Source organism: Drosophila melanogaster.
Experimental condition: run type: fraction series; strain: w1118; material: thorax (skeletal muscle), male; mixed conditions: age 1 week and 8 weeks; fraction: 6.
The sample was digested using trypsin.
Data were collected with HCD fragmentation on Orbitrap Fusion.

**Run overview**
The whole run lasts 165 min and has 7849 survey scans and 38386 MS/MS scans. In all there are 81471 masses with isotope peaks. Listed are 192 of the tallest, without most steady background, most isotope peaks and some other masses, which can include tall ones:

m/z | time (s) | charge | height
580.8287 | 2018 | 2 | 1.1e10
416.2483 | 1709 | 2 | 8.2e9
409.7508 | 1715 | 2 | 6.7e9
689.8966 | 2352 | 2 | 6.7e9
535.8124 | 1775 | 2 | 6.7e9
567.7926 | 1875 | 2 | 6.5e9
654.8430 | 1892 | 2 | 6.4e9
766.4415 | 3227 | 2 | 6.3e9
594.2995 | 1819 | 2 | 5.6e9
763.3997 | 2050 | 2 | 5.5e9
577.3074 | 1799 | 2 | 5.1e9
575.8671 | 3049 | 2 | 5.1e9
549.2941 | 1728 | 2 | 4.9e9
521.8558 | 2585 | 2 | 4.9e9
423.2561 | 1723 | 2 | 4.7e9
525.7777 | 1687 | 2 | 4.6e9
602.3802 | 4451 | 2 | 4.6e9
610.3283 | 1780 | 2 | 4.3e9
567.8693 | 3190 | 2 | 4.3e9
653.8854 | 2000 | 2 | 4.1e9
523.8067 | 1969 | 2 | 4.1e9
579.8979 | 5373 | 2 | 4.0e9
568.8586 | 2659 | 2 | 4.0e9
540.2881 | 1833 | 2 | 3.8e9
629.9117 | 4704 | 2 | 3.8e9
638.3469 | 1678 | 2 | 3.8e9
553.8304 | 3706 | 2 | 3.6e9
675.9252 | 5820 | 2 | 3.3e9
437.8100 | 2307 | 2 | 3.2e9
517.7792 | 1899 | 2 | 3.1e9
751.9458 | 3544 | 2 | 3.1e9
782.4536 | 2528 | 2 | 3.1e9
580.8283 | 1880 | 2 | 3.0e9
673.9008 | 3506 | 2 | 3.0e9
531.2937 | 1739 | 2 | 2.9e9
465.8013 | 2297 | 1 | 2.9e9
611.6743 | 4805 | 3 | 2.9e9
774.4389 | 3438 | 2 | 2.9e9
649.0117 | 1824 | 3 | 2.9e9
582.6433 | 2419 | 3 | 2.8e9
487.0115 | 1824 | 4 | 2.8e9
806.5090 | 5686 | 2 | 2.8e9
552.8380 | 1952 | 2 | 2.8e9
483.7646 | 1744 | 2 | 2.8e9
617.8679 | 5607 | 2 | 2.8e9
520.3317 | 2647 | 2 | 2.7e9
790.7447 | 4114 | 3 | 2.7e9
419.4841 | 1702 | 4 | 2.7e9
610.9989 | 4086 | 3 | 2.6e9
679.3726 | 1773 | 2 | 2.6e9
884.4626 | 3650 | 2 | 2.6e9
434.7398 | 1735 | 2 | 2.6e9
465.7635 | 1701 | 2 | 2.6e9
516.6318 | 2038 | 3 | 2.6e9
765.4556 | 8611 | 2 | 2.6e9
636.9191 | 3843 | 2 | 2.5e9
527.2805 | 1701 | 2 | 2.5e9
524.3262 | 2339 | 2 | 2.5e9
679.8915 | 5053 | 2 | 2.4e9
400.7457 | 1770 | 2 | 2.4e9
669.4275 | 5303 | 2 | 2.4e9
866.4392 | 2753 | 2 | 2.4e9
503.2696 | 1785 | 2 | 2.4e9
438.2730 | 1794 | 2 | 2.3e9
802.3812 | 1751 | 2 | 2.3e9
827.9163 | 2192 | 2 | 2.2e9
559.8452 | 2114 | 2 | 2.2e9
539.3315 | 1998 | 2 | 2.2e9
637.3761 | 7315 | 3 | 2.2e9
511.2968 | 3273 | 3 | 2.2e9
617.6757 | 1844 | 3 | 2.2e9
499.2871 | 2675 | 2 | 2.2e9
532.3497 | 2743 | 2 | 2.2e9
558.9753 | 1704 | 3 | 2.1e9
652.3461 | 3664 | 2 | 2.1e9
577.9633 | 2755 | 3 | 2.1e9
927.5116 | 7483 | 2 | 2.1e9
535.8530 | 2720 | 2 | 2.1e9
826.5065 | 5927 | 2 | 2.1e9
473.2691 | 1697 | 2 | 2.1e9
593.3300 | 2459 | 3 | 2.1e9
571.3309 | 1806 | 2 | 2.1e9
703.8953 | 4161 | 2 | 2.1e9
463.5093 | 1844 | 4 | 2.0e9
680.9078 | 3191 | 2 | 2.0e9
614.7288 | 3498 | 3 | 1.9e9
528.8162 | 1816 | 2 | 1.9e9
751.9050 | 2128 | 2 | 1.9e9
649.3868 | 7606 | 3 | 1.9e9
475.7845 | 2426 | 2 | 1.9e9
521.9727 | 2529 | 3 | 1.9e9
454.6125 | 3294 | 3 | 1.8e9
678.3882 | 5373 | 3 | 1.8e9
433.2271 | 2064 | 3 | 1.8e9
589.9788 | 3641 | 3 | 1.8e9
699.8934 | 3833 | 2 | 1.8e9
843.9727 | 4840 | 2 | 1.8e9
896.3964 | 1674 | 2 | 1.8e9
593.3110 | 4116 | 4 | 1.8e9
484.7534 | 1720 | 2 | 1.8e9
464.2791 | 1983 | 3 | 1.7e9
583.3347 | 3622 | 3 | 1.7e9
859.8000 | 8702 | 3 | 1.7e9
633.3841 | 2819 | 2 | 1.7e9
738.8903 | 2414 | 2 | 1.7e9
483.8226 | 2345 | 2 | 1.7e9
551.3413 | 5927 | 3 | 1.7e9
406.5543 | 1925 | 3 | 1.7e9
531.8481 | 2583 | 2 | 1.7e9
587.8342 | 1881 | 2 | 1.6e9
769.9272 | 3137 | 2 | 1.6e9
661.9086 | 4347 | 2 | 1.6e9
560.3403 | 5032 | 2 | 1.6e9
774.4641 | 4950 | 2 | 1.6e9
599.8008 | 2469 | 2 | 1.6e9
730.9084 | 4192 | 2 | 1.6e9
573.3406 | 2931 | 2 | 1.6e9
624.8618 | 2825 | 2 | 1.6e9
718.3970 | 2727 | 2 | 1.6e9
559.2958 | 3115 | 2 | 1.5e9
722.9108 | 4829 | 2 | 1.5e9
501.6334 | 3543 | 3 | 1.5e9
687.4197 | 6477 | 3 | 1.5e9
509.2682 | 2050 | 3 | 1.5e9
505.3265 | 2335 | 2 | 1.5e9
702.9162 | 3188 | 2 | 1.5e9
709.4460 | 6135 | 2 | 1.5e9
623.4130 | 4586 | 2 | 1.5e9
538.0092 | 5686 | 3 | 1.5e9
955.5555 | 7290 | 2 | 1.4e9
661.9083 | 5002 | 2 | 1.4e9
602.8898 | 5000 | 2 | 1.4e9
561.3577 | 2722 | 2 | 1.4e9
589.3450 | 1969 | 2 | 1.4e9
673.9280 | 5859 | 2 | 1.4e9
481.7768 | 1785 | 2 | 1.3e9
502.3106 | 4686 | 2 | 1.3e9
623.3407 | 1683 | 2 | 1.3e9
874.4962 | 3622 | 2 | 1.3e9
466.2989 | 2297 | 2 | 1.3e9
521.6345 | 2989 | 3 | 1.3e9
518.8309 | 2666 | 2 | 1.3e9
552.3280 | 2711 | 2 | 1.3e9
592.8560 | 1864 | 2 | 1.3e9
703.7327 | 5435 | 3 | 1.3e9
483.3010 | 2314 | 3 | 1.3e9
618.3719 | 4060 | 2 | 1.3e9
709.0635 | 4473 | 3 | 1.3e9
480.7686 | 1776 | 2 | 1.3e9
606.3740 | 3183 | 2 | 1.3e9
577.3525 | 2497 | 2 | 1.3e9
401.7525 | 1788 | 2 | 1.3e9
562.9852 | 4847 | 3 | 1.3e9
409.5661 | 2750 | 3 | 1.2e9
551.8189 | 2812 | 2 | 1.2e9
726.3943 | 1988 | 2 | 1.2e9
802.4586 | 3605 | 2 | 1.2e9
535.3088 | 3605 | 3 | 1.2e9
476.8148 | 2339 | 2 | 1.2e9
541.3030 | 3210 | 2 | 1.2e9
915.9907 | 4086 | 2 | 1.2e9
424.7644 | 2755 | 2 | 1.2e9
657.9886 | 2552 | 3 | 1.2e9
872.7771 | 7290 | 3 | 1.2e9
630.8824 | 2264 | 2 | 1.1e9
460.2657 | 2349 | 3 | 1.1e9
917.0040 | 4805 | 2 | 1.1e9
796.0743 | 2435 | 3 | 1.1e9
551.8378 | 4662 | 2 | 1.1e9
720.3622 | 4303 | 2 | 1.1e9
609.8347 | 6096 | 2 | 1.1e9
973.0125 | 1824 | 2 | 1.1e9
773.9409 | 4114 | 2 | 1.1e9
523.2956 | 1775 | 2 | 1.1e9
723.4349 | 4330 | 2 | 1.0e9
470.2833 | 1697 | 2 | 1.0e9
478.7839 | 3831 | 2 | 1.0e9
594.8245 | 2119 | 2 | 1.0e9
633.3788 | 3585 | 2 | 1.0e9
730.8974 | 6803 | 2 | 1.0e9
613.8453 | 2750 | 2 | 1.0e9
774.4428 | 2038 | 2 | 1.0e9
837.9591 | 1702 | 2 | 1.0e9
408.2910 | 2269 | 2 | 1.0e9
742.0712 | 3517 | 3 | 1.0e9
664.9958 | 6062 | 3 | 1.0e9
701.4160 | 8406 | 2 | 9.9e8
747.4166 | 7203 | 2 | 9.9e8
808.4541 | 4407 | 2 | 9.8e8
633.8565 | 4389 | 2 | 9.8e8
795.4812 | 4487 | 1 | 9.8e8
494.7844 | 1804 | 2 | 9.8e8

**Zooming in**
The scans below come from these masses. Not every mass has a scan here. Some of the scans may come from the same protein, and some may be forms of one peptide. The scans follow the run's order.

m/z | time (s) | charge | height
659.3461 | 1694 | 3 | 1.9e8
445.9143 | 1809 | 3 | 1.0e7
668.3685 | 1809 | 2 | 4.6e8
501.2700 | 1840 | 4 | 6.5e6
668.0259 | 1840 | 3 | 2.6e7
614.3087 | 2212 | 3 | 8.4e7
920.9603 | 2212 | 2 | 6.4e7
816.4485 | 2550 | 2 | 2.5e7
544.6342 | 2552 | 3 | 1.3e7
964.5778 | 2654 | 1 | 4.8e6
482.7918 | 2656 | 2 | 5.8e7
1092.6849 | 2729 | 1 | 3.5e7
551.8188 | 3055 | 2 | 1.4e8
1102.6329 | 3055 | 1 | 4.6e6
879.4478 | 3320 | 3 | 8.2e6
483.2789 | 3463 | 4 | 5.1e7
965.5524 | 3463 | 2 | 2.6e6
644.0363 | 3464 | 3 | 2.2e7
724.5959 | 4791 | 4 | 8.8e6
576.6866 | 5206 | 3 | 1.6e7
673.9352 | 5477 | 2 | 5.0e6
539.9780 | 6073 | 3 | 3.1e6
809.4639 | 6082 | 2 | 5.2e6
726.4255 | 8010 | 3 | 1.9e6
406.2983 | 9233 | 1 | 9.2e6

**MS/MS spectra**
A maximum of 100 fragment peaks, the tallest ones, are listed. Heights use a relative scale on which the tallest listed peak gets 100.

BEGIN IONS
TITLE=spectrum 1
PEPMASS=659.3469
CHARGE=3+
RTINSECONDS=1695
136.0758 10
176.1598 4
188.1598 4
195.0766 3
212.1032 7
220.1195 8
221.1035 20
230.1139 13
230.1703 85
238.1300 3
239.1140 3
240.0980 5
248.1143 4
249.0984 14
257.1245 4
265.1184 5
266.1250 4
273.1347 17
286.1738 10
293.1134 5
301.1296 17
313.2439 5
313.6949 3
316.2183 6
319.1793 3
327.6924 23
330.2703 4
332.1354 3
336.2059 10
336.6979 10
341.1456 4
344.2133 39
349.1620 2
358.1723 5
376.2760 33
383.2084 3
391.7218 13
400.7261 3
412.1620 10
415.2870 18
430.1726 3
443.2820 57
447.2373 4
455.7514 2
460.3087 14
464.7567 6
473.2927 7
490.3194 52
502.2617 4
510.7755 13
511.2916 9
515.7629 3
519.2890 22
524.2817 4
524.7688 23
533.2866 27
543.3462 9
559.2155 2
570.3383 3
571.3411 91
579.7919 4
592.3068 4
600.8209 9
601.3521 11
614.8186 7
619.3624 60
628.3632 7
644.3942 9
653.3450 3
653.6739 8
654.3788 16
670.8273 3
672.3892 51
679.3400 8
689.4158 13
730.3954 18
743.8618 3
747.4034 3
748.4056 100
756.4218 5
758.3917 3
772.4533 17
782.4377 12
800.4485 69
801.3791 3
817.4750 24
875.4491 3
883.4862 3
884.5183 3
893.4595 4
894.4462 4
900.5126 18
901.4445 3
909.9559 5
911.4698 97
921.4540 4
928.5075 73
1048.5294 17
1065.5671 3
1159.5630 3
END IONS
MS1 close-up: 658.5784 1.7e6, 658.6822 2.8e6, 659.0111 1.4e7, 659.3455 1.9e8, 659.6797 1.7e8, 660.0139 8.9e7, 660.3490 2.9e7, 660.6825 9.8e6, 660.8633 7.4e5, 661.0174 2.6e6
Fragment ions: 748.4056 y4, 911.4698 y5, 571.3411 b3, 230.1703 tag ion, 928.5075 b6, 800.4485 b5, 619.3624 y3, 443.2820 b2, 490.3194 y2, 672.3892 b4, 344.2133 b1, 376.2760 y1, 533.2866 b7++, 524.7688 y6++, 730.3954 y4-H2O, 415.2870 a2, 900.5126 a6, 1048.5294 y6, 273.1347 internal HY-CO, 772.4533 a5, 301.1296 internal HY, 654.3788 b4-H2O, 230.1139 internal QT, 782.4377 b5-H2O, 601.3521 y3-H2O, 412.1620 internal HYE-H2O, 136.0758 Y immonium, 644.3942 a4, 543.3462 a3, 653.6739 precursor-NH3+++, 679.3400 b9++, 212.1032 internal QT-H2O, 473.2927 y2-NH3, 614.8186 b8++, 316.2183 a1, 293.1134 internal YE, 265.1184 internal YE-CO, 358.1723 internal QTQ, 893.4595 y5-H2O, 579.7919 y7-H2O++, 257.1245 internal QQ, 524.2817 b7-H2O++, 266.1250 internal QH, 447.2373 y5-H2O++, 894.4462 y5-NH3, 238.1300 internal QH-CO, 743.8618 b10++, 1065.5671 b7, 430.1726 internal HYE, 515.7629 y6-H2O++, 670.8273 b9-NH3++, 653.3450 precursor-H2O+++, 1159.5630 y7-NH3, 559.2155 internal HYEE
Suggested sequence: (tmt)-NVQTQQHYEENK(tmt) (99%)

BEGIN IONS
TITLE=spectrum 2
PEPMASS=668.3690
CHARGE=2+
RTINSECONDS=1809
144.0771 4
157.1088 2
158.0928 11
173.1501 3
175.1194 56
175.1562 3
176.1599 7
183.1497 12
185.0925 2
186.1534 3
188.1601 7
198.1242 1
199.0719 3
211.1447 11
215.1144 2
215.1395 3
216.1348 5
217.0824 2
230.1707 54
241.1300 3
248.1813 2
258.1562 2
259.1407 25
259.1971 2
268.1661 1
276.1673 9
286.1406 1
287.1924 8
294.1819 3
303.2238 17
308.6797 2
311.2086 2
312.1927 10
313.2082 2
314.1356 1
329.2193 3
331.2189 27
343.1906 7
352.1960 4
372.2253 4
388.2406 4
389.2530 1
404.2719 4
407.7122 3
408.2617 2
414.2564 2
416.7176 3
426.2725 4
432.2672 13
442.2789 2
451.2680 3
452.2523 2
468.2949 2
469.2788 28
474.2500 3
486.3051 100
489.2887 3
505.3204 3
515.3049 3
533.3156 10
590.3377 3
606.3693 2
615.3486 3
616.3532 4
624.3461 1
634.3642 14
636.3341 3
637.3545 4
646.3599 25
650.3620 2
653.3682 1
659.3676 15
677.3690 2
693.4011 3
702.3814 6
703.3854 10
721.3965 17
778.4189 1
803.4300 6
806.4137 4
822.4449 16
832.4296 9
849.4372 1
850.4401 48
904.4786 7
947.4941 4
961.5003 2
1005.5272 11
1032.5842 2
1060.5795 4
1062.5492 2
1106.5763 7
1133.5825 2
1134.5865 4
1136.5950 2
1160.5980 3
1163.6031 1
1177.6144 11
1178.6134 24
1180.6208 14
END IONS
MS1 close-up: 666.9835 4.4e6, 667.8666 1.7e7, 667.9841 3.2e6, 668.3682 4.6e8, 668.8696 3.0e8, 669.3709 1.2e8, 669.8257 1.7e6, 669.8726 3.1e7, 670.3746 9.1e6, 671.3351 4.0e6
Fragment ions: 486.3051 y4, 175.1194 y1, 230.1707 tag ion, 850.4401 b6, 469.2788 y4-NH3, 331.2189 b1, 259.1407 y2-NH3, 303.2238 a1, 721.3965 b5, 822.4449 a6, 659.3676 precursor-H2O++, 634.3642 b4, 432.2672 b2, 183.1497 internal PL-CO, 1005.5272 y9, 211.1447 internal PL, 158.0928 y1-NH3, 703.3854 b5-H2O, 312.1927 internal PLT, 533.3156 b3, 276.1673 y2, 832.4296 b6-H2O, 904.4786 y8, 803.4300 y7, 702.3814 y6, 404.2719 a2, 616.3532 b4-H2O, 372.2253 y3-NH3, 1060.5795 b8, 947.4941 b7, 294.1819 internal PLT-H2O, 693.4011 a5, 505.3204 a3, 615.3486 y5, 199.0719 internal SE-H2O, 515.3049 b3-H2O, 215.1395 internal LT, 468.2949 y4-H2O, 606.3693 a4, 414.2564 b2-H2O, 217.0824 internal SE, 157.1088 y1-H2O, 1032.5842 a8, 258.1562 y2-H2O, 314.1356 internal SEP, 389.2530 y3
Suggested sequence: (tmt)-TTTTSEPLTR (99%)

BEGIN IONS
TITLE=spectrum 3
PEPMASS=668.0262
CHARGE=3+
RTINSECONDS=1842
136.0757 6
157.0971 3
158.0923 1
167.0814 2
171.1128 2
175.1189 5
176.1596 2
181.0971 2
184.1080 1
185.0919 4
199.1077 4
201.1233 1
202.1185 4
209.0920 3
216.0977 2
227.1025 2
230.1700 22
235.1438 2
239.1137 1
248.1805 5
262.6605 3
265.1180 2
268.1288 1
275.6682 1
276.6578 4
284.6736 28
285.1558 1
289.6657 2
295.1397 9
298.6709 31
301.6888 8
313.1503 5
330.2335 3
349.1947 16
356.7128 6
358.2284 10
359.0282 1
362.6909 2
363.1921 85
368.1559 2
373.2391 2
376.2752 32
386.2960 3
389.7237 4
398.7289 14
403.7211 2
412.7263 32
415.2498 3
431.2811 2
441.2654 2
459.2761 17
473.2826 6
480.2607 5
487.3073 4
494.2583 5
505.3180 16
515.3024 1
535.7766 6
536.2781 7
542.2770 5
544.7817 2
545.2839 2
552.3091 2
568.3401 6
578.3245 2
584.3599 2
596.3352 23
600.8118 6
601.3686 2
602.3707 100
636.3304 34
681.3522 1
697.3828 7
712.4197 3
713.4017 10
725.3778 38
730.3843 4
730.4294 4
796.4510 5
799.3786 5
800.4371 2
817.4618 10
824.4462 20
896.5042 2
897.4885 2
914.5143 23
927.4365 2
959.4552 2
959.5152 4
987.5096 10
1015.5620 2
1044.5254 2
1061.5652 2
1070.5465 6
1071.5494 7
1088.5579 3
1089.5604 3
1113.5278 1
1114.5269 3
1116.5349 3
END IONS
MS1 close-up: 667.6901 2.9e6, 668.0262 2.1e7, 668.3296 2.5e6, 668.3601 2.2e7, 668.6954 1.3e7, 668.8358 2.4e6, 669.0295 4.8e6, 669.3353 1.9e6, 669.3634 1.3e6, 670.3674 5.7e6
Fragment ions: 602.3707 y3, 363.1921 b4++, 725.3778 b4, 376.2752 y1, 412.7263 b5++, 298.6709 b3++, 914.5143 y6, 596.3352 b3, 230.1700 tag ion, 824.4462 b5, 459.2761 b2, 505.3180 y2, 713.4017 y4-NH3, 987.5096 b6, 817.4618 y5, 358.2284 b1, 295.1397 internal PSQ-H2O, 301.6888 y3++, 697.3828 a4, 536.2781 b7-H2O++ isotope, 1071.5494 b7-H2O isotope, 535.7766 b7-H2O++, 136.0757 Y immonium, 356.7128 y4-H2O++, 568.3401 a3, 1070.5465 b7-H2O, 313.1503 internal PSQ, 494.2583 b6++, 796.4510 a5, 487.3073 y2-H2O, 959.5152 a6, 730.4294 y4, 199.1077 internal TP, 185.0919 internal PS, 1089.5604 b7 isotope, 1088.5579 b7, 712.4197 y4-H2O, 330.2335 a1, 157.0971 internal PS-CO, 209.0920 internal PE-H2O, 441.2654 b2-H2O, 584.3599 y3-H2O, 1015.5620 y7, 431.2811 a2, 289.6657 b3-H2O++, 167.0814 internal PS-H2O, 181.0971 internal TP-H2O, 545.2839 b7++ isotope, 544.7817 b7++, 265.1180 internal YT, 403.7211 b5-H2O++, 578.3245 b3-H2O, 800.4371 y5-NH3, 216.0977 internal SQ, 368.1559 internal THE, 896.5042 y6-H2O, 227.1025 internal PE, 897.4885 y6-NH3, 171.1128 internal TP-CO, 239.1137 internal TH
Suggested sequence: (tmt)-QTHEVYTPSQPEK(tmt) (99%)

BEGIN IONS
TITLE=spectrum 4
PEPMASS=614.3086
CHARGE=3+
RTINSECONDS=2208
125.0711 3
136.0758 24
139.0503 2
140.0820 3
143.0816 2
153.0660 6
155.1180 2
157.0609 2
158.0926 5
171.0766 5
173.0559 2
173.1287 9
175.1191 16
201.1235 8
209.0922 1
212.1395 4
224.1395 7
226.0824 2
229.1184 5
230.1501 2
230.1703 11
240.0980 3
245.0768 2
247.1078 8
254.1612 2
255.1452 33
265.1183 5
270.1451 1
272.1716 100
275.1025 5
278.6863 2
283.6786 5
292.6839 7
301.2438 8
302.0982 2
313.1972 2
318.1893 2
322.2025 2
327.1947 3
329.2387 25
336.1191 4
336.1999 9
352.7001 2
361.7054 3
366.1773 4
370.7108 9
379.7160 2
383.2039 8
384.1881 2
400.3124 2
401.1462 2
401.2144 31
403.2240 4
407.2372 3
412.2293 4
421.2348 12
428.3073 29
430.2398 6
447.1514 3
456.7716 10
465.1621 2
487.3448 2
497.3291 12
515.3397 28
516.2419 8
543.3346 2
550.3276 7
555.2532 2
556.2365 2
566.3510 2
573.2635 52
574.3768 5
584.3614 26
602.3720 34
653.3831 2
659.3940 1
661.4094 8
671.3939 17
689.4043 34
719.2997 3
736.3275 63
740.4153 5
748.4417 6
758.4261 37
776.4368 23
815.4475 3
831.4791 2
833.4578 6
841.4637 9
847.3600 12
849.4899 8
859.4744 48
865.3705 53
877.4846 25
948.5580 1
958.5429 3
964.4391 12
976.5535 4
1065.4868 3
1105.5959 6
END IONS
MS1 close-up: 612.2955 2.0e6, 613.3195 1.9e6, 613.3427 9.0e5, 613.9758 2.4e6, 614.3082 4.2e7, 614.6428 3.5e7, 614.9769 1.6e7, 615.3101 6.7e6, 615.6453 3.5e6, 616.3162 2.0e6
Fragment ions: 272.1716 y2, 736.3275 y6, 865.3705 y7, 573.2635 y5, 859.4744 b7-H2O, 758.4261 b6-H2O, 602.3720 b4, 689.4043 b5, 255.1452 y2-NH3, 401.2144 y3, 428.3073 b2, 515.3397 b3, 584.3614 b4-H2O, 877.4846 b7, 329.2387 b1, 136.0758 Y immonium, 776.4368 b6, 671.3939 b5-H2O, 175.1191 y1, 964.4391 y8, 847.3600 y7-H2O, 497.3291 b3-H2O, 230.1703 tag ion, 173.1287 internal TV-CO, 849.4899 a7, 301.2438 a1, 516.2419 y4, 201.1235 internal TV, 661.4094 a5, 383.2039 y3-H2O, 748.4417 a6, 1105.5959 b9, 229.1184 internal VE, 158.0926 y1-NH3, 574.3768 a4, 336.1191 internal YGD, 976.5535 b8, 958.5429 b8-H2O, 719.2997 y6-NH3, 1065.4868 y9, 254.1612 y2-H2O, 400.3124 a2, 465.1621 internal EYGD, 556.2365 y5-NH3, 173.0559 internal GD, 302.0982 internal GDE, 245.0768 internal DE, 555.2532 y5-H2O, 384.1881 y3-NH3, 487.3448 a3, 948.5580 a8
Suggested sequence: (tmt)-VVSSSSTVEYGDEPR (99%)

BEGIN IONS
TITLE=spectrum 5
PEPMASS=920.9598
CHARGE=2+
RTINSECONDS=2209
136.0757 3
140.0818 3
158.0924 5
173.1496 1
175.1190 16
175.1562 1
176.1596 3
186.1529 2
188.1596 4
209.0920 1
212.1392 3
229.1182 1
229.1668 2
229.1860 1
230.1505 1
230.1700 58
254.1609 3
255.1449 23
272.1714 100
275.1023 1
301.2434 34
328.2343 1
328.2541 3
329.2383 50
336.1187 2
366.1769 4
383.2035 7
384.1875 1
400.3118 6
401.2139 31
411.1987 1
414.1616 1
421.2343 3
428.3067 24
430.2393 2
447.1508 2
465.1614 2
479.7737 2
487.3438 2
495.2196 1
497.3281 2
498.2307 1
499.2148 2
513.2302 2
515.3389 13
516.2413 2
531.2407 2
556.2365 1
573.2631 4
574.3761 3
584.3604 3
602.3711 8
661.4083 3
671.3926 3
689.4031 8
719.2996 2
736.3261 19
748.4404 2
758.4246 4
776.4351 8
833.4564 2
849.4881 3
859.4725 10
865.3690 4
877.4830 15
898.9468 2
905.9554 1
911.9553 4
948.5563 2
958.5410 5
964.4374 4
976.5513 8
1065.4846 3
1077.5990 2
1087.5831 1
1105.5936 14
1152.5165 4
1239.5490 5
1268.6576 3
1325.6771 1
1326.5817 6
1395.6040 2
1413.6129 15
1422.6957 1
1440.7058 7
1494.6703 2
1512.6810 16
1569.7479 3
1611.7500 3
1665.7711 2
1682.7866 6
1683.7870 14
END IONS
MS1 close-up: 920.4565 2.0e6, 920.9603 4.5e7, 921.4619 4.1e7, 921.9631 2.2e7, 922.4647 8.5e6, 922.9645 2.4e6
The same neutral mass as scan 4, at another charge and at about the same time. Shared peaks include that scan's y2, y3, y4, y5, y6, y7, y8 and y9.
Fragment ions: 272.1714 y2, 230.1700 tag ion, 329.2383 b1, 301.2434 a1, 401.2139 y3, 428.3067 b2, 255.1449 y2-NH3, 736.3261 y6, 175.1190 y1, 1512.6810 y14, 877.4830 b7, 1413.6129 y13, 1105.5936 b9, 515.3389 b3, 859.4725 b7-H2O, 776.4351 b6, 976.5513 b8, 602.3711 b4, 689.4031 b5, 1440.7058 b12, 383.2035 y3-H2O, 1326.5817 y12, 400.3118 a2, 958.5410 b8-H2O, 1239.5490 y11, 158.0924 y1-NH3, 1152.5165 y10, 911.9553 precursor-H2O++, 758.4246 b6-H2O, 573.2631 y5, 865.3690 y7, 964.4374 y8, 849.4881 a7, 574.3761 a4, 1569.7479 b13, 136.0757 Y immonium, 584.3604 b4-H2O, 1268.6576 b10, 1065.4846 y9, 254.1609 y2-H2O, 661.4083 a5, 671.3926 b5-H2O, 336.1187 internal YGD, 948.5563 a8, 748.4404 a6, 487.3438 a3, 719.2996 y6-NH3, 465.1614 internal EYGD, 516.2413 y4, 1494.6703 y14-H2O, 1077.5990 a9, 1395.6040 y13-H2O, 497.3281 b3-H2O, 499.2148 y4-NH3, 384.1875 y3-NH3, 498.2307 y4-H2O, 556.2365 y5-NH3, 1087.5831 b9-H2O, 1325.6771 b11, 229.1182 internal VE, 1422.6957 b12-H2O
Suggested sequence: (tmt)-VVSSSSTVEYGDEPR (99%)

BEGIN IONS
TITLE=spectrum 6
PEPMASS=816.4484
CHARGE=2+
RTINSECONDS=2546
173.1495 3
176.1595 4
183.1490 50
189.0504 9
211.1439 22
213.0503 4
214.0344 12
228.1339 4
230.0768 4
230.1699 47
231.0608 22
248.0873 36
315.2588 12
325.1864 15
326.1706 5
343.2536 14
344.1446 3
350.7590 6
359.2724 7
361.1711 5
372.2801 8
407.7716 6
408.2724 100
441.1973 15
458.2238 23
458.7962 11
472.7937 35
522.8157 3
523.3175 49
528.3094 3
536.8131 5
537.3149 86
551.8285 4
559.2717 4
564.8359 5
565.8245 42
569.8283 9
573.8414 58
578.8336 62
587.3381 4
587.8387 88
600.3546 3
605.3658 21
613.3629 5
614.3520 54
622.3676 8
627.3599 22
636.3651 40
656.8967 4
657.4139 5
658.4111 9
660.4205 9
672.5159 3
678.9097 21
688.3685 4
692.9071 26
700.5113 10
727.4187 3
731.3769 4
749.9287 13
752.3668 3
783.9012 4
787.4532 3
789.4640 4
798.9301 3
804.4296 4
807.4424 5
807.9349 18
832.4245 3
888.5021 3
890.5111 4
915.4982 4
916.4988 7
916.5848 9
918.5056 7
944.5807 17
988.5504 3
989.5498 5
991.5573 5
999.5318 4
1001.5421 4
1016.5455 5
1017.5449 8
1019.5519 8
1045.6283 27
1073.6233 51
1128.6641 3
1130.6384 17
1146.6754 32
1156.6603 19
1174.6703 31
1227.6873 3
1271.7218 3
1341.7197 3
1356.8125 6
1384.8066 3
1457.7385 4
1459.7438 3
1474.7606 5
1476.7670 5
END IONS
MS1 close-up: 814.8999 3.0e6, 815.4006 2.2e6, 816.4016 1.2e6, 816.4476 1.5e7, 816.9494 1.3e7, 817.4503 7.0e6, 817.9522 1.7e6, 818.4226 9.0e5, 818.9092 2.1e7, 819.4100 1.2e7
Fragment ions: 587.8387 b6++, 537.3149 b5++, 578.8336 b6-H2O++, 1073.6233 b5, 183.1490 internal PI-CO, 230.1699 tag ion, 636.3651 b7++, 248.0873 y2, 1146.6754 a6, 1174.6703 b6, 1045.6283 a5, 692.9071 b8++, 458.2238 y4, 211.1439 internal PI, 231.0608 y2-NH3, 627.3599 b7-H2O++, 1156.6603 b6-H2O, 807.9349 precursor-NH3++, 944.5807 b4, 441.1973 y4-NH3, 325.1864 internal PIN, 343.2536 b1, 749.9287 b9++, 315.2588 a1, 700.5113 b2, 916.5848 a4, 1356.8125 a8, 361.1711 y3, 807.4424 precursor-H2O++, 228.1339 internal IN, 731.3769 internal K(tmt)DEE, 559.2717 y5, 230.0768 y2-H2O, 672.5159 a2, 344.1446 y3-NH3, 1384.8066 b8, 528.3094 b5-H2O++, 1271.7218 b7
Suggested sequence: (tmt)-IK(tmt)DEETPIND (99%)

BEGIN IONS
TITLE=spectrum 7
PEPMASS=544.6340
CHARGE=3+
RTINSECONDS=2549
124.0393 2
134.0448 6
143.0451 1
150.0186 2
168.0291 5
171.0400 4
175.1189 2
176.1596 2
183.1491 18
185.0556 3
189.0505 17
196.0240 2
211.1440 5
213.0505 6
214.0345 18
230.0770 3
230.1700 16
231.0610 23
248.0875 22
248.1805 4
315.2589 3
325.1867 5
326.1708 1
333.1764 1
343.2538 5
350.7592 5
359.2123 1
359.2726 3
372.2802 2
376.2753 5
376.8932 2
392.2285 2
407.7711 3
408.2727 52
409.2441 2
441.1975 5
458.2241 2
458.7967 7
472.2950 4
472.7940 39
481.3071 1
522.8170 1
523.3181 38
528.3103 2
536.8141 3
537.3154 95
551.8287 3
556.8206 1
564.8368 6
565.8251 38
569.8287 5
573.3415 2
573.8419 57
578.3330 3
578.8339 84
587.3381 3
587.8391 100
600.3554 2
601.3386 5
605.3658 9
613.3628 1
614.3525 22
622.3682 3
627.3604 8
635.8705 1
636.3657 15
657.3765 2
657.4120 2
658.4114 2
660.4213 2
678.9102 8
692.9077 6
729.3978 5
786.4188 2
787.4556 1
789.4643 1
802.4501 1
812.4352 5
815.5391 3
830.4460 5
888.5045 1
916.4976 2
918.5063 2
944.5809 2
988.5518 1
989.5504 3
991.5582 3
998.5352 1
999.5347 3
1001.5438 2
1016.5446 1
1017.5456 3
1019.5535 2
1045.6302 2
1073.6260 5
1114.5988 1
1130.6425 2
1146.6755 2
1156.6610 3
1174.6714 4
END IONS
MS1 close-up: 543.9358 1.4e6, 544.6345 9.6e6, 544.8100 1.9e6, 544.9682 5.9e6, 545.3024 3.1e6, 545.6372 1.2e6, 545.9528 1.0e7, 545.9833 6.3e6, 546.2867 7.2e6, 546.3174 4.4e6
The same neutral mass as scan 6, in a different charge state and at about the same time. Recurring here: that scan's b5, b5++, b6, b6++, b7++, b8++, y2 and y4.
Fragment ions: 587.8391 b6++, 537.3154 b5++, 578.8339 b6-H2O++, 408.2727 b3++, 472.7940 b4++, 231.0610 y2-NH3, 248.0875 y2, 183.1491 internal PI-CO, 230.1700 tag ion, 636.3657 b7++, 627.3604 b7-H2O++, 692.9077 b8++, 134.0448 y1, 350.7592 b2++, 325.1867 internal PIN, 1073.6260 b5, 441.1975 y4-NH3, 343.2538 b1, 211.1440 internal PI, 1174.6714 b6, 230.0770 y2-H2O, 315.2589 a1, 815.5391 b3, 1156.6610 b6-H2O, 528.3103 b5-H2O++, 1045.6302 a5, 458.2241 y4, 1146.6755 a6, 944.5809 b4
Suggested sequence: (tmt)-IK(tmt)DEETPIND (99%)

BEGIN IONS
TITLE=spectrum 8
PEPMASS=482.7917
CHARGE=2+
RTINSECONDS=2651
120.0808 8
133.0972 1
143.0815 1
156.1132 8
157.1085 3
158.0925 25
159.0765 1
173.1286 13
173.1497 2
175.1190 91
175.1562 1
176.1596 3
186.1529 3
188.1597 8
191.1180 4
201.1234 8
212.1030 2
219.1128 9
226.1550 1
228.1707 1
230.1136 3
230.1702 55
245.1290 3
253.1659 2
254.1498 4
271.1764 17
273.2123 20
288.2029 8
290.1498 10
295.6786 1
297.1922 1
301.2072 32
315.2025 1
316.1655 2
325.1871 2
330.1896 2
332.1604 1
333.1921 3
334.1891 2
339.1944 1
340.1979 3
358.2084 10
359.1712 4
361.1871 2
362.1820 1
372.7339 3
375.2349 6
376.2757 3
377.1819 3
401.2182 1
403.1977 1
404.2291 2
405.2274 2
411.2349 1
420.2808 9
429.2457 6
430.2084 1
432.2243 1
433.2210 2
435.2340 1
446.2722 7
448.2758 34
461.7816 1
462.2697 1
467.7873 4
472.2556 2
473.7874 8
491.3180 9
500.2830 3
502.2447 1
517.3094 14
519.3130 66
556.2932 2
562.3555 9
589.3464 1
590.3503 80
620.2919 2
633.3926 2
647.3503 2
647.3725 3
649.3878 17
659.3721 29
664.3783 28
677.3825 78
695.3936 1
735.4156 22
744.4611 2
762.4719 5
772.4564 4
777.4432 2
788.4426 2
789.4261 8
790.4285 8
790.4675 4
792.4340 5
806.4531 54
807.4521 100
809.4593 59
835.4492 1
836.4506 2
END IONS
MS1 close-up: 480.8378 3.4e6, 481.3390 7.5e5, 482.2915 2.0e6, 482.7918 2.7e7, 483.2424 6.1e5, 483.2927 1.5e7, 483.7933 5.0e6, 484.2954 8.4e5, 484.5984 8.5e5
Fragment ions: 175.1190 y1, 590.3503 b4, 677.3825 b5, 519.3130 b3, 230.1702 tag ion, 448.2758 b2, 301.2072 b1, 659.3721 b5-H2O, 664.3783 y6, 158.0925 y1-NH3, 273.2123 a1, 271.1764 y2-NH3, 649.3878 a5, 517.3094 y5, 173.1286 internal SL-CO, 358.2084 y3-NH3, 290.1498 internal FAA, 219.1128 internal FA, 491.3180 a3, 562.3555 a4, 420.2808 a2, 288.2029 y2, 201.1234 internal SL, 473.7874 precursor-H2O++, 120.0808 F immonium, 446.2722 y4, 429.2457 y4-NH3, 375.2349 y3, 762.4719 a6, 772.4564 b6-H2O, 790.4675 b6, 191.1180 internal FA-CO, 500.2830 y5-NH3, 230.1136 internal AAS, 377.1819 internal FAAS, 157.1085 y1-H2O, 647.3503 y6-NH3, 212.1030 internal AAS-H2O, 159.0765 internal AS, 143.0815 internal AA
Suggested sequence: (tmt)-AFAASLR (99%)

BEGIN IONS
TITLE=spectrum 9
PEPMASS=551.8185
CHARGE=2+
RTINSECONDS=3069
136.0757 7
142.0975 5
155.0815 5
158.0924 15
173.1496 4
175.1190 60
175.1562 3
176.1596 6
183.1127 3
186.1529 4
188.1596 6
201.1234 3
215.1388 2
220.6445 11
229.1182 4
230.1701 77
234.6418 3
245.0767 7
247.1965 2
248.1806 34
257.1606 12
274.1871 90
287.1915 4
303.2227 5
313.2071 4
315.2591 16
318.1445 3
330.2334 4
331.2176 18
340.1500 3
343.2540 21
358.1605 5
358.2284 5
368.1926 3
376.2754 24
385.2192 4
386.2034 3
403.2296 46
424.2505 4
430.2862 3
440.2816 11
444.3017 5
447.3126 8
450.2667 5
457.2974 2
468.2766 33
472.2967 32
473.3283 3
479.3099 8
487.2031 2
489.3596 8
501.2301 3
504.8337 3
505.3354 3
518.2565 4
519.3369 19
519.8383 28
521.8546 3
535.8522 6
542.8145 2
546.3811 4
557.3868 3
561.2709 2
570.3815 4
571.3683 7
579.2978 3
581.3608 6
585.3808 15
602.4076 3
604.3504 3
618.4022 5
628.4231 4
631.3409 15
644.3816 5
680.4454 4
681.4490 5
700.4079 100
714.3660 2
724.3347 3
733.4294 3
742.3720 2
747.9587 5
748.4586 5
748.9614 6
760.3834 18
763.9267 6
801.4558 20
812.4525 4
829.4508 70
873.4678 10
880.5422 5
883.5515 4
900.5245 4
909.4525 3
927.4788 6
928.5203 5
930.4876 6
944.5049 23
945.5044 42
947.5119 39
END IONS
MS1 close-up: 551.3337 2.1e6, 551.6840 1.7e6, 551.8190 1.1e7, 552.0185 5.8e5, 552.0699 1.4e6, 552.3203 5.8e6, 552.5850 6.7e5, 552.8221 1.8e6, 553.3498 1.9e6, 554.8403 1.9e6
Fragment ions: 700.4079 b4, 274.1871 y2, 230.1701 tag ion, 829.4508 b5, 175.1190 y1, 403.2296 y3, 472.2967 b2, 343.2540 b1, 801.4558 a5, 760.3834 y6, 315.2591 a1, 158.0924 y1-NH3, 585.3808 b3, 631.3409 y5, 257.1606 y2-NH3, 245.0767 internal DE, 444.3017 a2, 358.1605 internal ELD, 928.5203 b6, 385.2192 y3-H2O, 518.2565 y4, 229.1182 internal LD, 900.5245 a6, 557.3868 a3, 201.1234 internal LD-CO, 501.2301 y4-NH3, 340.1500 internal ELD-H2O, 386.2034 y3-NH3, 487.2031 internal ELDE, 542.8145 precursor-H2O++, 742.3720 y6-H2O
Suggested sequence: (tmt)-IELDEVR (99%)

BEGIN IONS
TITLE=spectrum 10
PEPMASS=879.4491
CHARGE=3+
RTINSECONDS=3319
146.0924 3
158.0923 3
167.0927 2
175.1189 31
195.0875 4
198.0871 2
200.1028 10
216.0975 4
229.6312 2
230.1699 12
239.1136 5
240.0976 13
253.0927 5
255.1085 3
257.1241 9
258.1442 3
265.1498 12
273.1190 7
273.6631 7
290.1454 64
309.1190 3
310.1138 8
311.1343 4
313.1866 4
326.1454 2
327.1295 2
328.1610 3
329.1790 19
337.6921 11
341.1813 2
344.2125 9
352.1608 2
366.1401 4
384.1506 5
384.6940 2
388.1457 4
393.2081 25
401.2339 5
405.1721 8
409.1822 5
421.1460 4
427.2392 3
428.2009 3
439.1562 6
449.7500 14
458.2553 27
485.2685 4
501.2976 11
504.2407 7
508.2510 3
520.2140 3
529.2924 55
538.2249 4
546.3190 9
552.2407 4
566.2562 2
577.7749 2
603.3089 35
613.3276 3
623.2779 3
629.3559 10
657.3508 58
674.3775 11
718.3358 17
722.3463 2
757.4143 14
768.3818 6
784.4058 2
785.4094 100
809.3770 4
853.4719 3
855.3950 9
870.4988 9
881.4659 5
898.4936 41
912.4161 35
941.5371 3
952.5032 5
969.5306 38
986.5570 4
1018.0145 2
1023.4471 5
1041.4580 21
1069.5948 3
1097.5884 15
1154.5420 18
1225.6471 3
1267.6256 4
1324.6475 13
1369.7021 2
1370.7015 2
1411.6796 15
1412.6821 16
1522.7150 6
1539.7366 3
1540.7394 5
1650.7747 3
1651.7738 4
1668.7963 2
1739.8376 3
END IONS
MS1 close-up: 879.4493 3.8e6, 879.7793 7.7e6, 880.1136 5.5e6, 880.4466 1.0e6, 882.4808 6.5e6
Fragment ions: 785.4094 b6, 290.1454 y2, 657.3508 b5, 529.2924 b4, 898.4936 b7, 969.5306 b8, 912.4161 y8, 603.3089 y5, 175.1189 y1, 458.2553 b3, 1041.4580 y9, 1154.5420 y10, 718.3358 y6, 1412.6821 y13 isotope, 1097.5884 b9, 1411.6796 y13, 757.4143 a6, 1324.6475 y12, 230.1699 tag ion, 501.2976 a4, 200.1028 internal AQ, 629.3559 a5, 257.1241 internal QQ, 855.3950 y7, 870.4988 a7, 344.2125 b1, 405.1721 y3, 310.1138 internal GHD, 273.1190 y2-NH3, 504.2407 y4, 768.3818 b6-NH3, 439.1562 internal EGHD, 1522.7150 y14-NH3, 401.2339 b2, 1023.4471 y9-H2O, 253.0927 internal HD, 881.4659 b7-NH3, 952.5032 b8-NH3, 409.1822 internal GHDV, 1540.7394 y14 isotope, 195.0875 internal GH, 1267.6256 y11, 1651.7738 y15-NH3 isotope, 313.1866 internal QLA, 216.0975 internal QS, 388.1457 y3-NH3, 1539.7366 y14, 941.5371 a8, 328.1610 internal AQQ, 158.0923 y1-NH3, 258.1442 internal SGL, 1225.6471 b10, 1069.5948 a9, 428.2009 y7++, 1650.7747 y15-NH3, 167.0927 internal GH-CO, 577.7749 y10++, 1370.7015 b12 isotope, 1369.7021 b12, 198.0871 internal QS-H2O, 352.1608 internal HDV
Suggested sequence: (tmt)-NGGAQQLAQQSGLLEGHDVVDDR (99%)

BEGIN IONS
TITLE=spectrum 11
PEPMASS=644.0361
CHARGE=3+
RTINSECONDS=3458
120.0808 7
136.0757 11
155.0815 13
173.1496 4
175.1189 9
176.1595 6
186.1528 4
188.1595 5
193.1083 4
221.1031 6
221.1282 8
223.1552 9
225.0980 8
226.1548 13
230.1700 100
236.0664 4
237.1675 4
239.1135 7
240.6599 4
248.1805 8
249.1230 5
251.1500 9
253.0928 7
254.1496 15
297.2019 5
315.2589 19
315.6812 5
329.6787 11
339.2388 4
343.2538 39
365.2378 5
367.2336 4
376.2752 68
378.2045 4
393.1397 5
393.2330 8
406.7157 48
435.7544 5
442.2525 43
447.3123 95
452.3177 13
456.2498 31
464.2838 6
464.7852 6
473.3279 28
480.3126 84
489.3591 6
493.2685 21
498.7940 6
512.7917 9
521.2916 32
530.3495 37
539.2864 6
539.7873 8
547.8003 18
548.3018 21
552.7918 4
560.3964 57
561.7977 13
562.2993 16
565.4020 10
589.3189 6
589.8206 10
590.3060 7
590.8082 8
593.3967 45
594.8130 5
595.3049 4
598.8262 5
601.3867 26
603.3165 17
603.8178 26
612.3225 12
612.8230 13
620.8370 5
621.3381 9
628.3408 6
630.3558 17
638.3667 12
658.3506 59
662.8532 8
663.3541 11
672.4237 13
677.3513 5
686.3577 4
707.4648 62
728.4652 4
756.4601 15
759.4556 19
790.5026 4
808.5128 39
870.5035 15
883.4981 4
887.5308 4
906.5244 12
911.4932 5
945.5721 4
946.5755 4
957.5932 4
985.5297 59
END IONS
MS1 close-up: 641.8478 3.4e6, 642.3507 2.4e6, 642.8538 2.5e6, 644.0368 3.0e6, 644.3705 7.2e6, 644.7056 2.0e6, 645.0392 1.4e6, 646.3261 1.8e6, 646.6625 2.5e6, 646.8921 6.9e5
Fragment ions: 230.1700 tag ion, 447.3123 y2, 480.3126 b2, 376.2752 y1, 707.4648 y4, 985.5297 b6, 560.3964 y3, 593.3967 b3, 343.2538 b1, 808.5128 y5, 493.2685 b6++, 315.2589 a1, 603.3165 b8-H2O++, 562.2993 b7++ isotope, 870.5035 b5, 756.4601 b4, 452.3177 a2, 612.8230 b8++ isotope, 561.7977 b7++, 638.3667 precursor-NH3+++, 612.3225 b8++, 136.0757 Y immonium, 565.4020 a3, 251.1500 internal HI, 223.1552 internal HI-CO, 225.0980 internal DH-CO, 221.1282 internal TF-CO, 239.1135 internal HT, 120.0808 F immonium, 253.0928 internal DH, 464.7852 y6-H2O++ isotope, 464.2838 y6-H2O++, 221.1031 internal HT-H2O, 297.2019 b3++, 393.1397 internal YND, 435.7544 b5++, 249.1230 internal TF, 946.5755 y6 isotope, 790.5026 y5-H2O, 240.6599 b2++, 728.4652 a4, 945.5721 y6, 552.7918 b7-H2O++
Suggested sequence: (tmt)-LHIYNDHTFIAK(tmt) (99%)

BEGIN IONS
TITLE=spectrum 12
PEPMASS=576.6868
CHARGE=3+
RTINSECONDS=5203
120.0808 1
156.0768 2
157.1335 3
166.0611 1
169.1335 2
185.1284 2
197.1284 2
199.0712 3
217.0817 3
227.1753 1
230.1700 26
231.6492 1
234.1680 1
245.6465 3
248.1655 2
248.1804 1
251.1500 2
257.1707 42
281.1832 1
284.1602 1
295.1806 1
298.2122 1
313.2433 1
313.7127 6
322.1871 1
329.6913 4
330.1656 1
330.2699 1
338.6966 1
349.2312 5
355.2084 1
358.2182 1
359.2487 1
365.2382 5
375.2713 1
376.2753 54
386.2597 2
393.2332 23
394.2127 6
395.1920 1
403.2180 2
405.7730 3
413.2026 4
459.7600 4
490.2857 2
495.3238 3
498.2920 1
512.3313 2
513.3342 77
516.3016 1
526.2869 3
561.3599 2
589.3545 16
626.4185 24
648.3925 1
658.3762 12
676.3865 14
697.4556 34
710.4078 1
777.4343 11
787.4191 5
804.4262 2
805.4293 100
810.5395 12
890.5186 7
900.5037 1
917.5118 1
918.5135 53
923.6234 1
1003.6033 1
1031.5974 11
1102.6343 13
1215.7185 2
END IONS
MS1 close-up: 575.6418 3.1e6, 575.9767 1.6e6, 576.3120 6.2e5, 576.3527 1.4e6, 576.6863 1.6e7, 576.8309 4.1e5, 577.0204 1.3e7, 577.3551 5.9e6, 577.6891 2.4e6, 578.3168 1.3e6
Fragment ions: 805.4293 b5, 513.3342 y2, 376.2753 y1, 918.5135 b6, 257.1707 y2++, 697.4556 y4, 230.1700 tag ion, 626.4185 y3, 393.2332 b1, 589.3545 b3, 676.3865 b4, 1102.6343 b8, 658.3762 b4-H2O, 810.5395 y5, 1031.5974 b7, 777.4343 a5, 890.5186 a6, 313.7127 y3++, 787.4191 b5-H2O, 349.2312 y4++, 365.2382 a1, 413.2026 internal PVSE, 199.0712 internal SE-H2O, 217.0817 internal SE, 405.7730 y5++, 157.1335 internal IA-CO, 495.3238 y2-H2O, 526.2869 internal PVSEI, 561.3599 a3, 490.2857 b2, 1215.7185 b9, 185.1284 internal IA, 251.1500 internal IH, 197.1284 internal PV, 169.1335 internal PV-CO, 322.1871 internal AIH, 923.6234 y6, 284.1602 internal PVS, 227.1753 internal II, 330.1656 internal SEI, 1003.6033 a7, 648.3925 a4, 298.2122 internal IIA, 900.5037 b6-H2O, 359.2487 y1-NH3
Suggested sequence: (tmt)-YPVSEIIAIHK(tmt) (99%)

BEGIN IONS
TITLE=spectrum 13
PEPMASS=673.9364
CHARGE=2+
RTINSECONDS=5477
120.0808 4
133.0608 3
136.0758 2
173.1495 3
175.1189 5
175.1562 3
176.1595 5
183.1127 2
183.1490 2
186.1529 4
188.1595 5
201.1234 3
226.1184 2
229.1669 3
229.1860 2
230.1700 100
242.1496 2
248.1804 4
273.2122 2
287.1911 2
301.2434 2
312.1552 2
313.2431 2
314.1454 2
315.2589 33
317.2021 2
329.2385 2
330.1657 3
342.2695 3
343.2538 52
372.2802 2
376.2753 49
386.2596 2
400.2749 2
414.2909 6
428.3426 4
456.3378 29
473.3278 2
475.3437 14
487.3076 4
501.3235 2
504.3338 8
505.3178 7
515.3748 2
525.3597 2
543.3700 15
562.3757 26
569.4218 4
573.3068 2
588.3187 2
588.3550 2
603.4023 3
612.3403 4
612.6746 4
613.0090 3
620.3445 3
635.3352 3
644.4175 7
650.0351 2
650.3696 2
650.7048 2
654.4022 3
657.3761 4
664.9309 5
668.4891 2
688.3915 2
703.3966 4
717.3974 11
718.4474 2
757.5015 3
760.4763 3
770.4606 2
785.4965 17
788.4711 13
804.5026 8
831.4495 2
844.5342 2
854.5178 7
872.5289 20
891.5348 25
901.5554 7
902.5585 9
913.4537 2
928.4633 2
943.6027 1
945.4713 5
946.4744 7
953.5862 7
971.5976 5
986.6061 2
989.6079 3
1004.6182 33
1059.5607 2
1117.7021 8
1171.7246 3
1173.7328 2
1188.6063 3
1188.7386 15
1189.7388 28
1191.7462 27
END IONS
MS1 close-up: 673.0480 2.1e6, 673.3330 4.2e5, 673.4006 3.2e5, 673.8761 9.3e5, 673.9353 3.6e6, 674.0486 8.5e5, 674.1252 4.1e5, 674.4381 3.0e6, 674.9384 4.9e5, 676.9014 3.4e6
Fragment ions: 230.1700 tag ion, 343.2538 b1, 376.2753 y1, 315.2589 a1, 1004.6182 y7, 456.3378 b2, 562.3757 y3, 891.5348 y6, 872.5289 b6, 785.4965 b5, 543.3700 b3, 475.3437 y2, 804.5026 y5, 953.5862 b7-H2O, 854.5178 b6-H2O, 971.5976 b7, 664.9309 precursor-H2O++, 428.3426 a2, 654.4022 b4-H2O, 201.1234 internal LS, 757.5015 a5, 330.1657 internal LSE, 515.3748 a3, 525.3597 b3-H2O, 844.5342 a6, 986.6061 y7-H2O, 312.1552 internal LSE-H2O, 183.1127 internal LS-H2O, 943.6027 a7
Suggested sequence: (tmt)-ILSELSVK(tmt) (99%)

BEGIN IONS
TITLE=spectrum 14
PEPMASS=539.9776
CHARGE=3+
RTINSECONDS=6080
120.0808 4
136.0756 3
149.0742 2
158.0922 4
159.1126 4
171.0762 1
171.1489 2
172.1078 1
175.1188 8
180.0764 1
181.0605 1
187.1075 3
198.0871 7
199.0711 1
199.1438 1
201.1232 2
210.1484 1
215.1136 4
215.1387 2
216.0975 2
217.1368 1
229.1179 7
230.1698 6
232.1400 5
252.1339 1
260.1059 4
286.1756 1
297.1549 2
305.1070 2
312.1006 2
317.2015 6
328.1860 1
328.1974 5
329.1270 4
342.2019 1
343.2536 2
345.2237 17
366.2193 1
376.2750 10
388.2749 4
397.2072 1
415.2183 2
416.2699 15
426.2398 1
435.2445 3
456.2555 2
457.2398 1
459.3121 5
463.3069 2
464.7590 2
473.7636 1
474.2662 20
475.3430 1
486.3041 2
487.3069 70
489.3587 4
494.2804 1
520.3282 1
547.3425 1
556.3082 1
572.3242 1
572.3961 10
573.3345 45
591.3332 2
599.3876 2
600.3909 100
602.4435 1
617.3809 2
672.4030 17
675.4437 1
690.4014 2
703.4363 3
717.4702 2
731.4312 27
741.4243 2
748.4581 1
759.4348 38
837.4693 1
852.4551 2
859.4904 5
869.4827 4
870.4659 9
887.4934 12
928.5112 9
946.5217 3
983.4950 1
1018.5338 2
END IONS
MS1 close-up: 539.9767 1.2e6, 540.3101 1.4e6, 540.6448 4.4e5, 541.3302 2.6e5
Fragment ions: 600.3909 b4, 487.3069 b3, 573.3345 y5, 759.4348 y7, 731.4312 b5, 474.2662 y4, 672.4030 y6, 345.2237 y3, 416.2699 b2, 887.4934 y8, 572.3961 a4, 928.5112 b7-H2O, 870.4659 y8-NH3, 175.1188 y1, 198.0871 internal QS-H2O, 229.1179 internal VE, 230.1698 tag ion, 317.2015 b1, 459.3121 a3, 328.1974 y3-NH3, 232.1400 y2, 859.4904 b6, 260.1059 internal MQ, 215.1136 y2-NH3, 869.4827 y8-H2O, 159.1126 internal SV-CO, 388.2749 a2, 158.0922 y1-NH3, 946.5217 b7, 703.4363 a5, 435.2445 y8-H2O++, 187.1075 internal SV, 456.2555 y4-H2O, 201.1232 internal VE-CO, 1018.5338 y9, 415.2183 internal SVVE, 741.4243 y7-H2O, 216.0975 internal QS, 171.1489 internal VV-CO, 457.2398 y4-NH3, 556.3082 y5-NH3, 328.1860 internal VVE, 286.1756 internal SVV, 199.1438 internal VV, 342.2019 internal VEL
Suggested sequence: (tmt)-SVALMQSVVELGR (99%)

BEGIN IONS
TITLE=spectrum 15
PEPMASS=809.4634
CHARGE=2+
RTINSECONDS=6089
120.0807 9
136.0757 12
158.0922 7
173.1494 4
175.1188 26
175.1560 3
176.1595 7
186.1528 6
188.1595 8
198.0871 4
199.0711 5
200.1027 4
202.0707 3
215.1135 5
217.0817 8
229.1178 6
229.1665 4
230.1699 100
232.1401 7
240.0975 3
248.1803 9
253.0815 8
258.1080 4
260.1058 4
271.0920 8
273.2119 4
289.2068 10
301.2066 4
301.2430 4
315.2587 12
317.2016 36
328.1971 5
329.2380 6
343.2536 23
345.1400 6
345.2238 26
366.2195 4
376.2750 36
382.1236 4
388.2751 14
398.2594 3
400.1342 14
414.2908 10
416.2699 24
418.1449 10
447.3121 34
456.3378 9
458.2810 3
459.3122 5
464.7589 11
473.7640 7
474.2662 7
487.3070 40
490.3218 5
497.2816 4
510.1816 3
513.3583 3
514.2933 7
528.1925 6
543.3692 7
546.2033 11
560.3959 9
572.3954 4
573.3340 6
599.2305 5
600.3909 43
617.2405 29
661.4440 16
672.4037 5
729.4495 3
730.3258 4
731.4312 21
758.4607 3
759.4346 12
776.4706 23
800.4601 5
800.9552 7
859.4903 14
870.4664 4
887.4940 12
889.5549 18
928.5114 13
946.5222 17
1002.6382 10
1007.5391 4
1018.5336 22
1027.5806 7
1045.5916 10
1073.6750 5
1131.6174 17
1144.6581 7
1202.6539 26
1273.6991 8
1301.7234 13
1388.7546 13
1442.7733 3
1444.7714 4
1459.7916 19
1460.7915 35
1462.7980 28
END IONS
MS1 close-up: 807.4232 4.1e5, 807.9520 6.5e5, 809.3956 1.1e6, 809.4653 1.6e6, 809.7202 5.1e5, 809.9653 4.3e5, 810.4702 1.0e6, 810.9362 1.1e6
Same neutral mass as scan 14, in a different charge state and at about the same time. The peaks in common include scan 14's y2, y3, y4, y5, y6, y7, y8 and y9.
Fragment ions: 230.1699 tag ion, 600.3909 b4, 487.3070 b3, 317.2016 b1, 175.1188 y1, 345.2238 y3, 1202.6539 y11, 416.2699 b2, 1018.5336 y9, 731.4312 b5, 1131.6174 y10, 946.5222 b7, 388.2751 a2, 859.4903 b6, 1301.7234 y12, 928.5114 b7-H2O, 887.4940 y8, 759.4346 y7, 289.2068 a1, 1045.5916 b8, 1273.6991 b10, 474.2662 y4, 158.0922 y1-NH3, 1144.6581 b9, 232.1401 y2, 800.9552 precursor-NH3++, 1027.5806 b8-H2O, 573.3340 y5, 229.1178 internal VE, 459.3122 a3, 800.4601 precursor-H2O++, 328.1971 y3-NH3, 215.1135 y2-NH3, 672.4037 y6, 572.3954 a4, 260.1058 internal MQ, 870.4664 y8-NH3, 398.2594 b2-H2O
Suggested sequence: (tmt)-SVALMQSVVELGR (99%)

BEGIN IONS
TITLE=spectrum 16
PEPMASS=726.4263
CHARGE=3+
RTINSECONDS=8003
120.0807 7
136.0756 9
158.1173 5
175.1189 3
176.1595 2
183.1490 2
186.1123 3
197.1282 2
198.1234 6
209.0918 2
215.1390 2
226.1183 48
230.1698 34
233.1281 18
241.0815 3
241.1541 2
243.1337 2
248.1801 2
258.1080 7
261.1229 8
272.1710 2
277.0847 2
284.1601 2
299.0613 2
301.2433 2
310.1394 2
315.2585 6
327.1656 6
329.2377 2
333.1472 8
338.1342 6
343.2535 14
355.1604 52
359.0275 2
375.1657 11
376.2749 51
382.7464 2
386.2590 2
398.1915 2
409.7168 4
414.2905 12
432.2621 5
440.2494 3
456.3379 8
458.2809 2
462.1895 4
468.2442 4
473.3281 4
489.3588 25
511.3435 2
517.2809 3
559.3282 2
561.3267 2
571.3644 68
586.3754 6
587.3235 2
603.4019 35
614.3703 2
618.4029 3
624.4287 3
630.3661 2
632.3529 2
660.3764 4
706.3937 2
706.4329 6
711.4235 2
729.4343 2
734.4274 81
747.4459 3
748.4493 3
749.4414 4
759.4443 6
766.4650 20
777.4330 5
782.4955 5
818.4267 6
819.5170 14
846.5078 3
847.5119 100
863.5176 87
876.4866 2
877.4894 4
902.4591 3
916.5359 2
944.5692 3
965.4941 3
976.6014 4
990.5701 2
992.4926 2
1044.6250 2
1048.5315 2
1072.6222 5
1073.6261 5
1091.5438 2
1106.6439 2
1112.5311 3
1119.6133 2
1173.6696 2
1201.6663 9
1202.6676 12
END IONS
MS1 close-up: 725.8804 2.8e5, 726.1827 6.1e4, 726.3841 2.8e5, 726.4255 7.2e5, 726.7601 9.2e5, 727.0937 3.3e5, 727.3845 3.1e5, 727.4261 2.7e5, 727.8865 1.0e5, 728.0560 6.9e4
Fragment ions: 847.5119 b5, 863.5176 y5, 734.4274 b4, 571.3644 b3, 355.1604 internal PQE, 376.2749 y1, 226.1183 internal PQ, 603.4019 y3, 230.1698 tag ion, 489.3588 y2, 766.4650 y4, 233.1281 internal PY-CO, 343.2535 b1, 819.5170 a5, 1202.6676 b8 isotope, 375.1657 internal PYN, 136.0756 Y immonium, 1201.6663 b8, 456.3379 b2, 261.1229 internal PY, 258.1080 internal QE, 706.4329 a4, 586.3754 y3-NH3, 198.1234 internal PQ-CO, 315.2585 a1, 432.2621 y5++, 1072.6222 b7, 1073.6261 b7 isotope, 976.6014 y6, 468.2442 internal LPQE, 749.4414 y4-NH3, 748.4493 y4-H2O, 944.5692 b6, 1044.6250 a7, 1173.6696 a8, 243.1337 internal EI, 215.1390 internal EI-CO
Suggested sequence: (tmt)-LLDYLPQEIPYNLK(tmt) (99%)

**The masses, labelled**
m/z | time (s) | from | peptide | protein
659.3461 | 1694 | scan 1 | (tmt)-NVQTQQHYEENK(tmt) | Uncharacterized protein, isoform T (M9PDW8)
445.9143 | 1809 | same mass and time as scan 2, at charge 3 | (tmt)-TTTTSEPLTR | Uncharacterized protein, isoform T (M9PDW8)
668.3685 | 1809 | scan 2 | (tmt)-TTTTSEPLTR | Uncharacterized protein, isoform T (M9PDW8)
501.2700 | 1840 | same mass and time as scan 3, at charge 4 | (tmt)-QTHEVYTPSQPEK(tmt) | Uncharacterized protein, isoform T (M9PDW8)
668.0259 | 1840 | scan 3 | (tmt)-QTHEVYTPSQPEK(tmt) | Uncharacterized protein, isoform T (M9PDW8)
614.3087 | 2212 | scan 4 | (tmt)-VVSSSSTVEYGDEPR | Uncharacterized protein, isoform T (M9PDW8)
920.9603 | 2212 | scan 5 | (tmt)-VVSSSSTVEYGDEPR | Uncharacterized protein, isoform T (M9PDW8)
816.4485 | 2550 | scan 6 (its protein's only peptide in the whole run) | (tmt)-IK(tmt)DEETPIND | Tsp42Ej (rests on one peptide)
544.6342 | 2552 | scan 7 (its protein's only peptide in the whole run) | (tmt)-IK(tmt)DEETPIND | Tsp42Ej (rests on one peptide)
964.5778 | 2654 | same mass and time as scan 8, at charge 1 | (tmt)-AFAASLR | Uncharacterized protein, isoform T (M9PDW8)
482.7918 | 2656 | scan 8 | (tmt)-AFAASLR | Uncharacterized protein, isoform T (M9PDW8)
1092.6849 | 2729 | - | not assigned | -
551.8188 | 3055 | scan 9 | (tmt)-IELDEVR | IleRS
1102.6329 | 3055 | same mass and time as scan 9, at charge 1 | (tmt)-IELDEVR | IleRS
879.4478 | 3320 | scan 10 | (tmt)-NGGAQQLAQQSGLLEGHDVVDDR | Uncharacterized protein, isoform T (B7YZL3)
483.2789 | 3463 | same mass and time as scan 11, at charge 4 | (tmt)-LHIYNDHTFIAK(tmt) | Uncharacterized protein, isoform T (B7YZL3)
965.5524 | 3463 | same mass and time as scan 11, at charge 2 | (tmt)-LHIYNDHTFIAK(tmt) | Uncharacterized protein, isoform T (B7YZL3)
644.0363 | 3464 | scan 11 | (tmt)-LHIYNDHTFIAK(tmt) | Uncharacterized protein, isoform T (B7YZL3)
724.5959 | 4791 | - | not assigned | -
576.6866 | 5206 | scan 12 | (tmt)-YPVSEIIAIHK(tmt) | IleRS
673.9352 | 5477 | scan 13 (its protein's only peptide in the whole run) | (tmt)-ILSELSVK(tmt) | usp (rests on one peptide)
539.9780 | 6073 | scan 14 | (tmt)-SVALMQSVVELGR | IleRS
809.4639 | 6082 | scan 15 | (tmt)-SVALMQSVVELGR | IleRS
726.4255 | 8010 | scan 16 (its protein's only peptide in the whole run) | (tmt)-LLDYLPQEIPYNLK(tmt) | GTPase Era, mitochondrial (Q9VG07) (rests on one peptide)
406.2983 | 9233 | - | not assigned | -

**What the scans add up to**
- Scans 1, 2, 3, 4, 5 and 8: 5 peptides of Uncharacterized protein, isoform T (CG3950, M9PDW8). These scans cover residues 221-235, 321-332, 701-710, 725-731 and 1086-1098 of its 5182 residues.
- Scans 9, 12, 14 and 15: 3 peptides of Isoleucine--tRNA ligase, cytoplasmic (IleRS, Q8MSW0). These scans cover residues 835-847, 859-869 and 954-960 of its 1229 residues.
- Scans 10 and 11: 2 peptides of Uncharacterized protein, isoform T (10737, B7YZL3). These scans cover residues 697-719 and 873-884 of its 955 residues.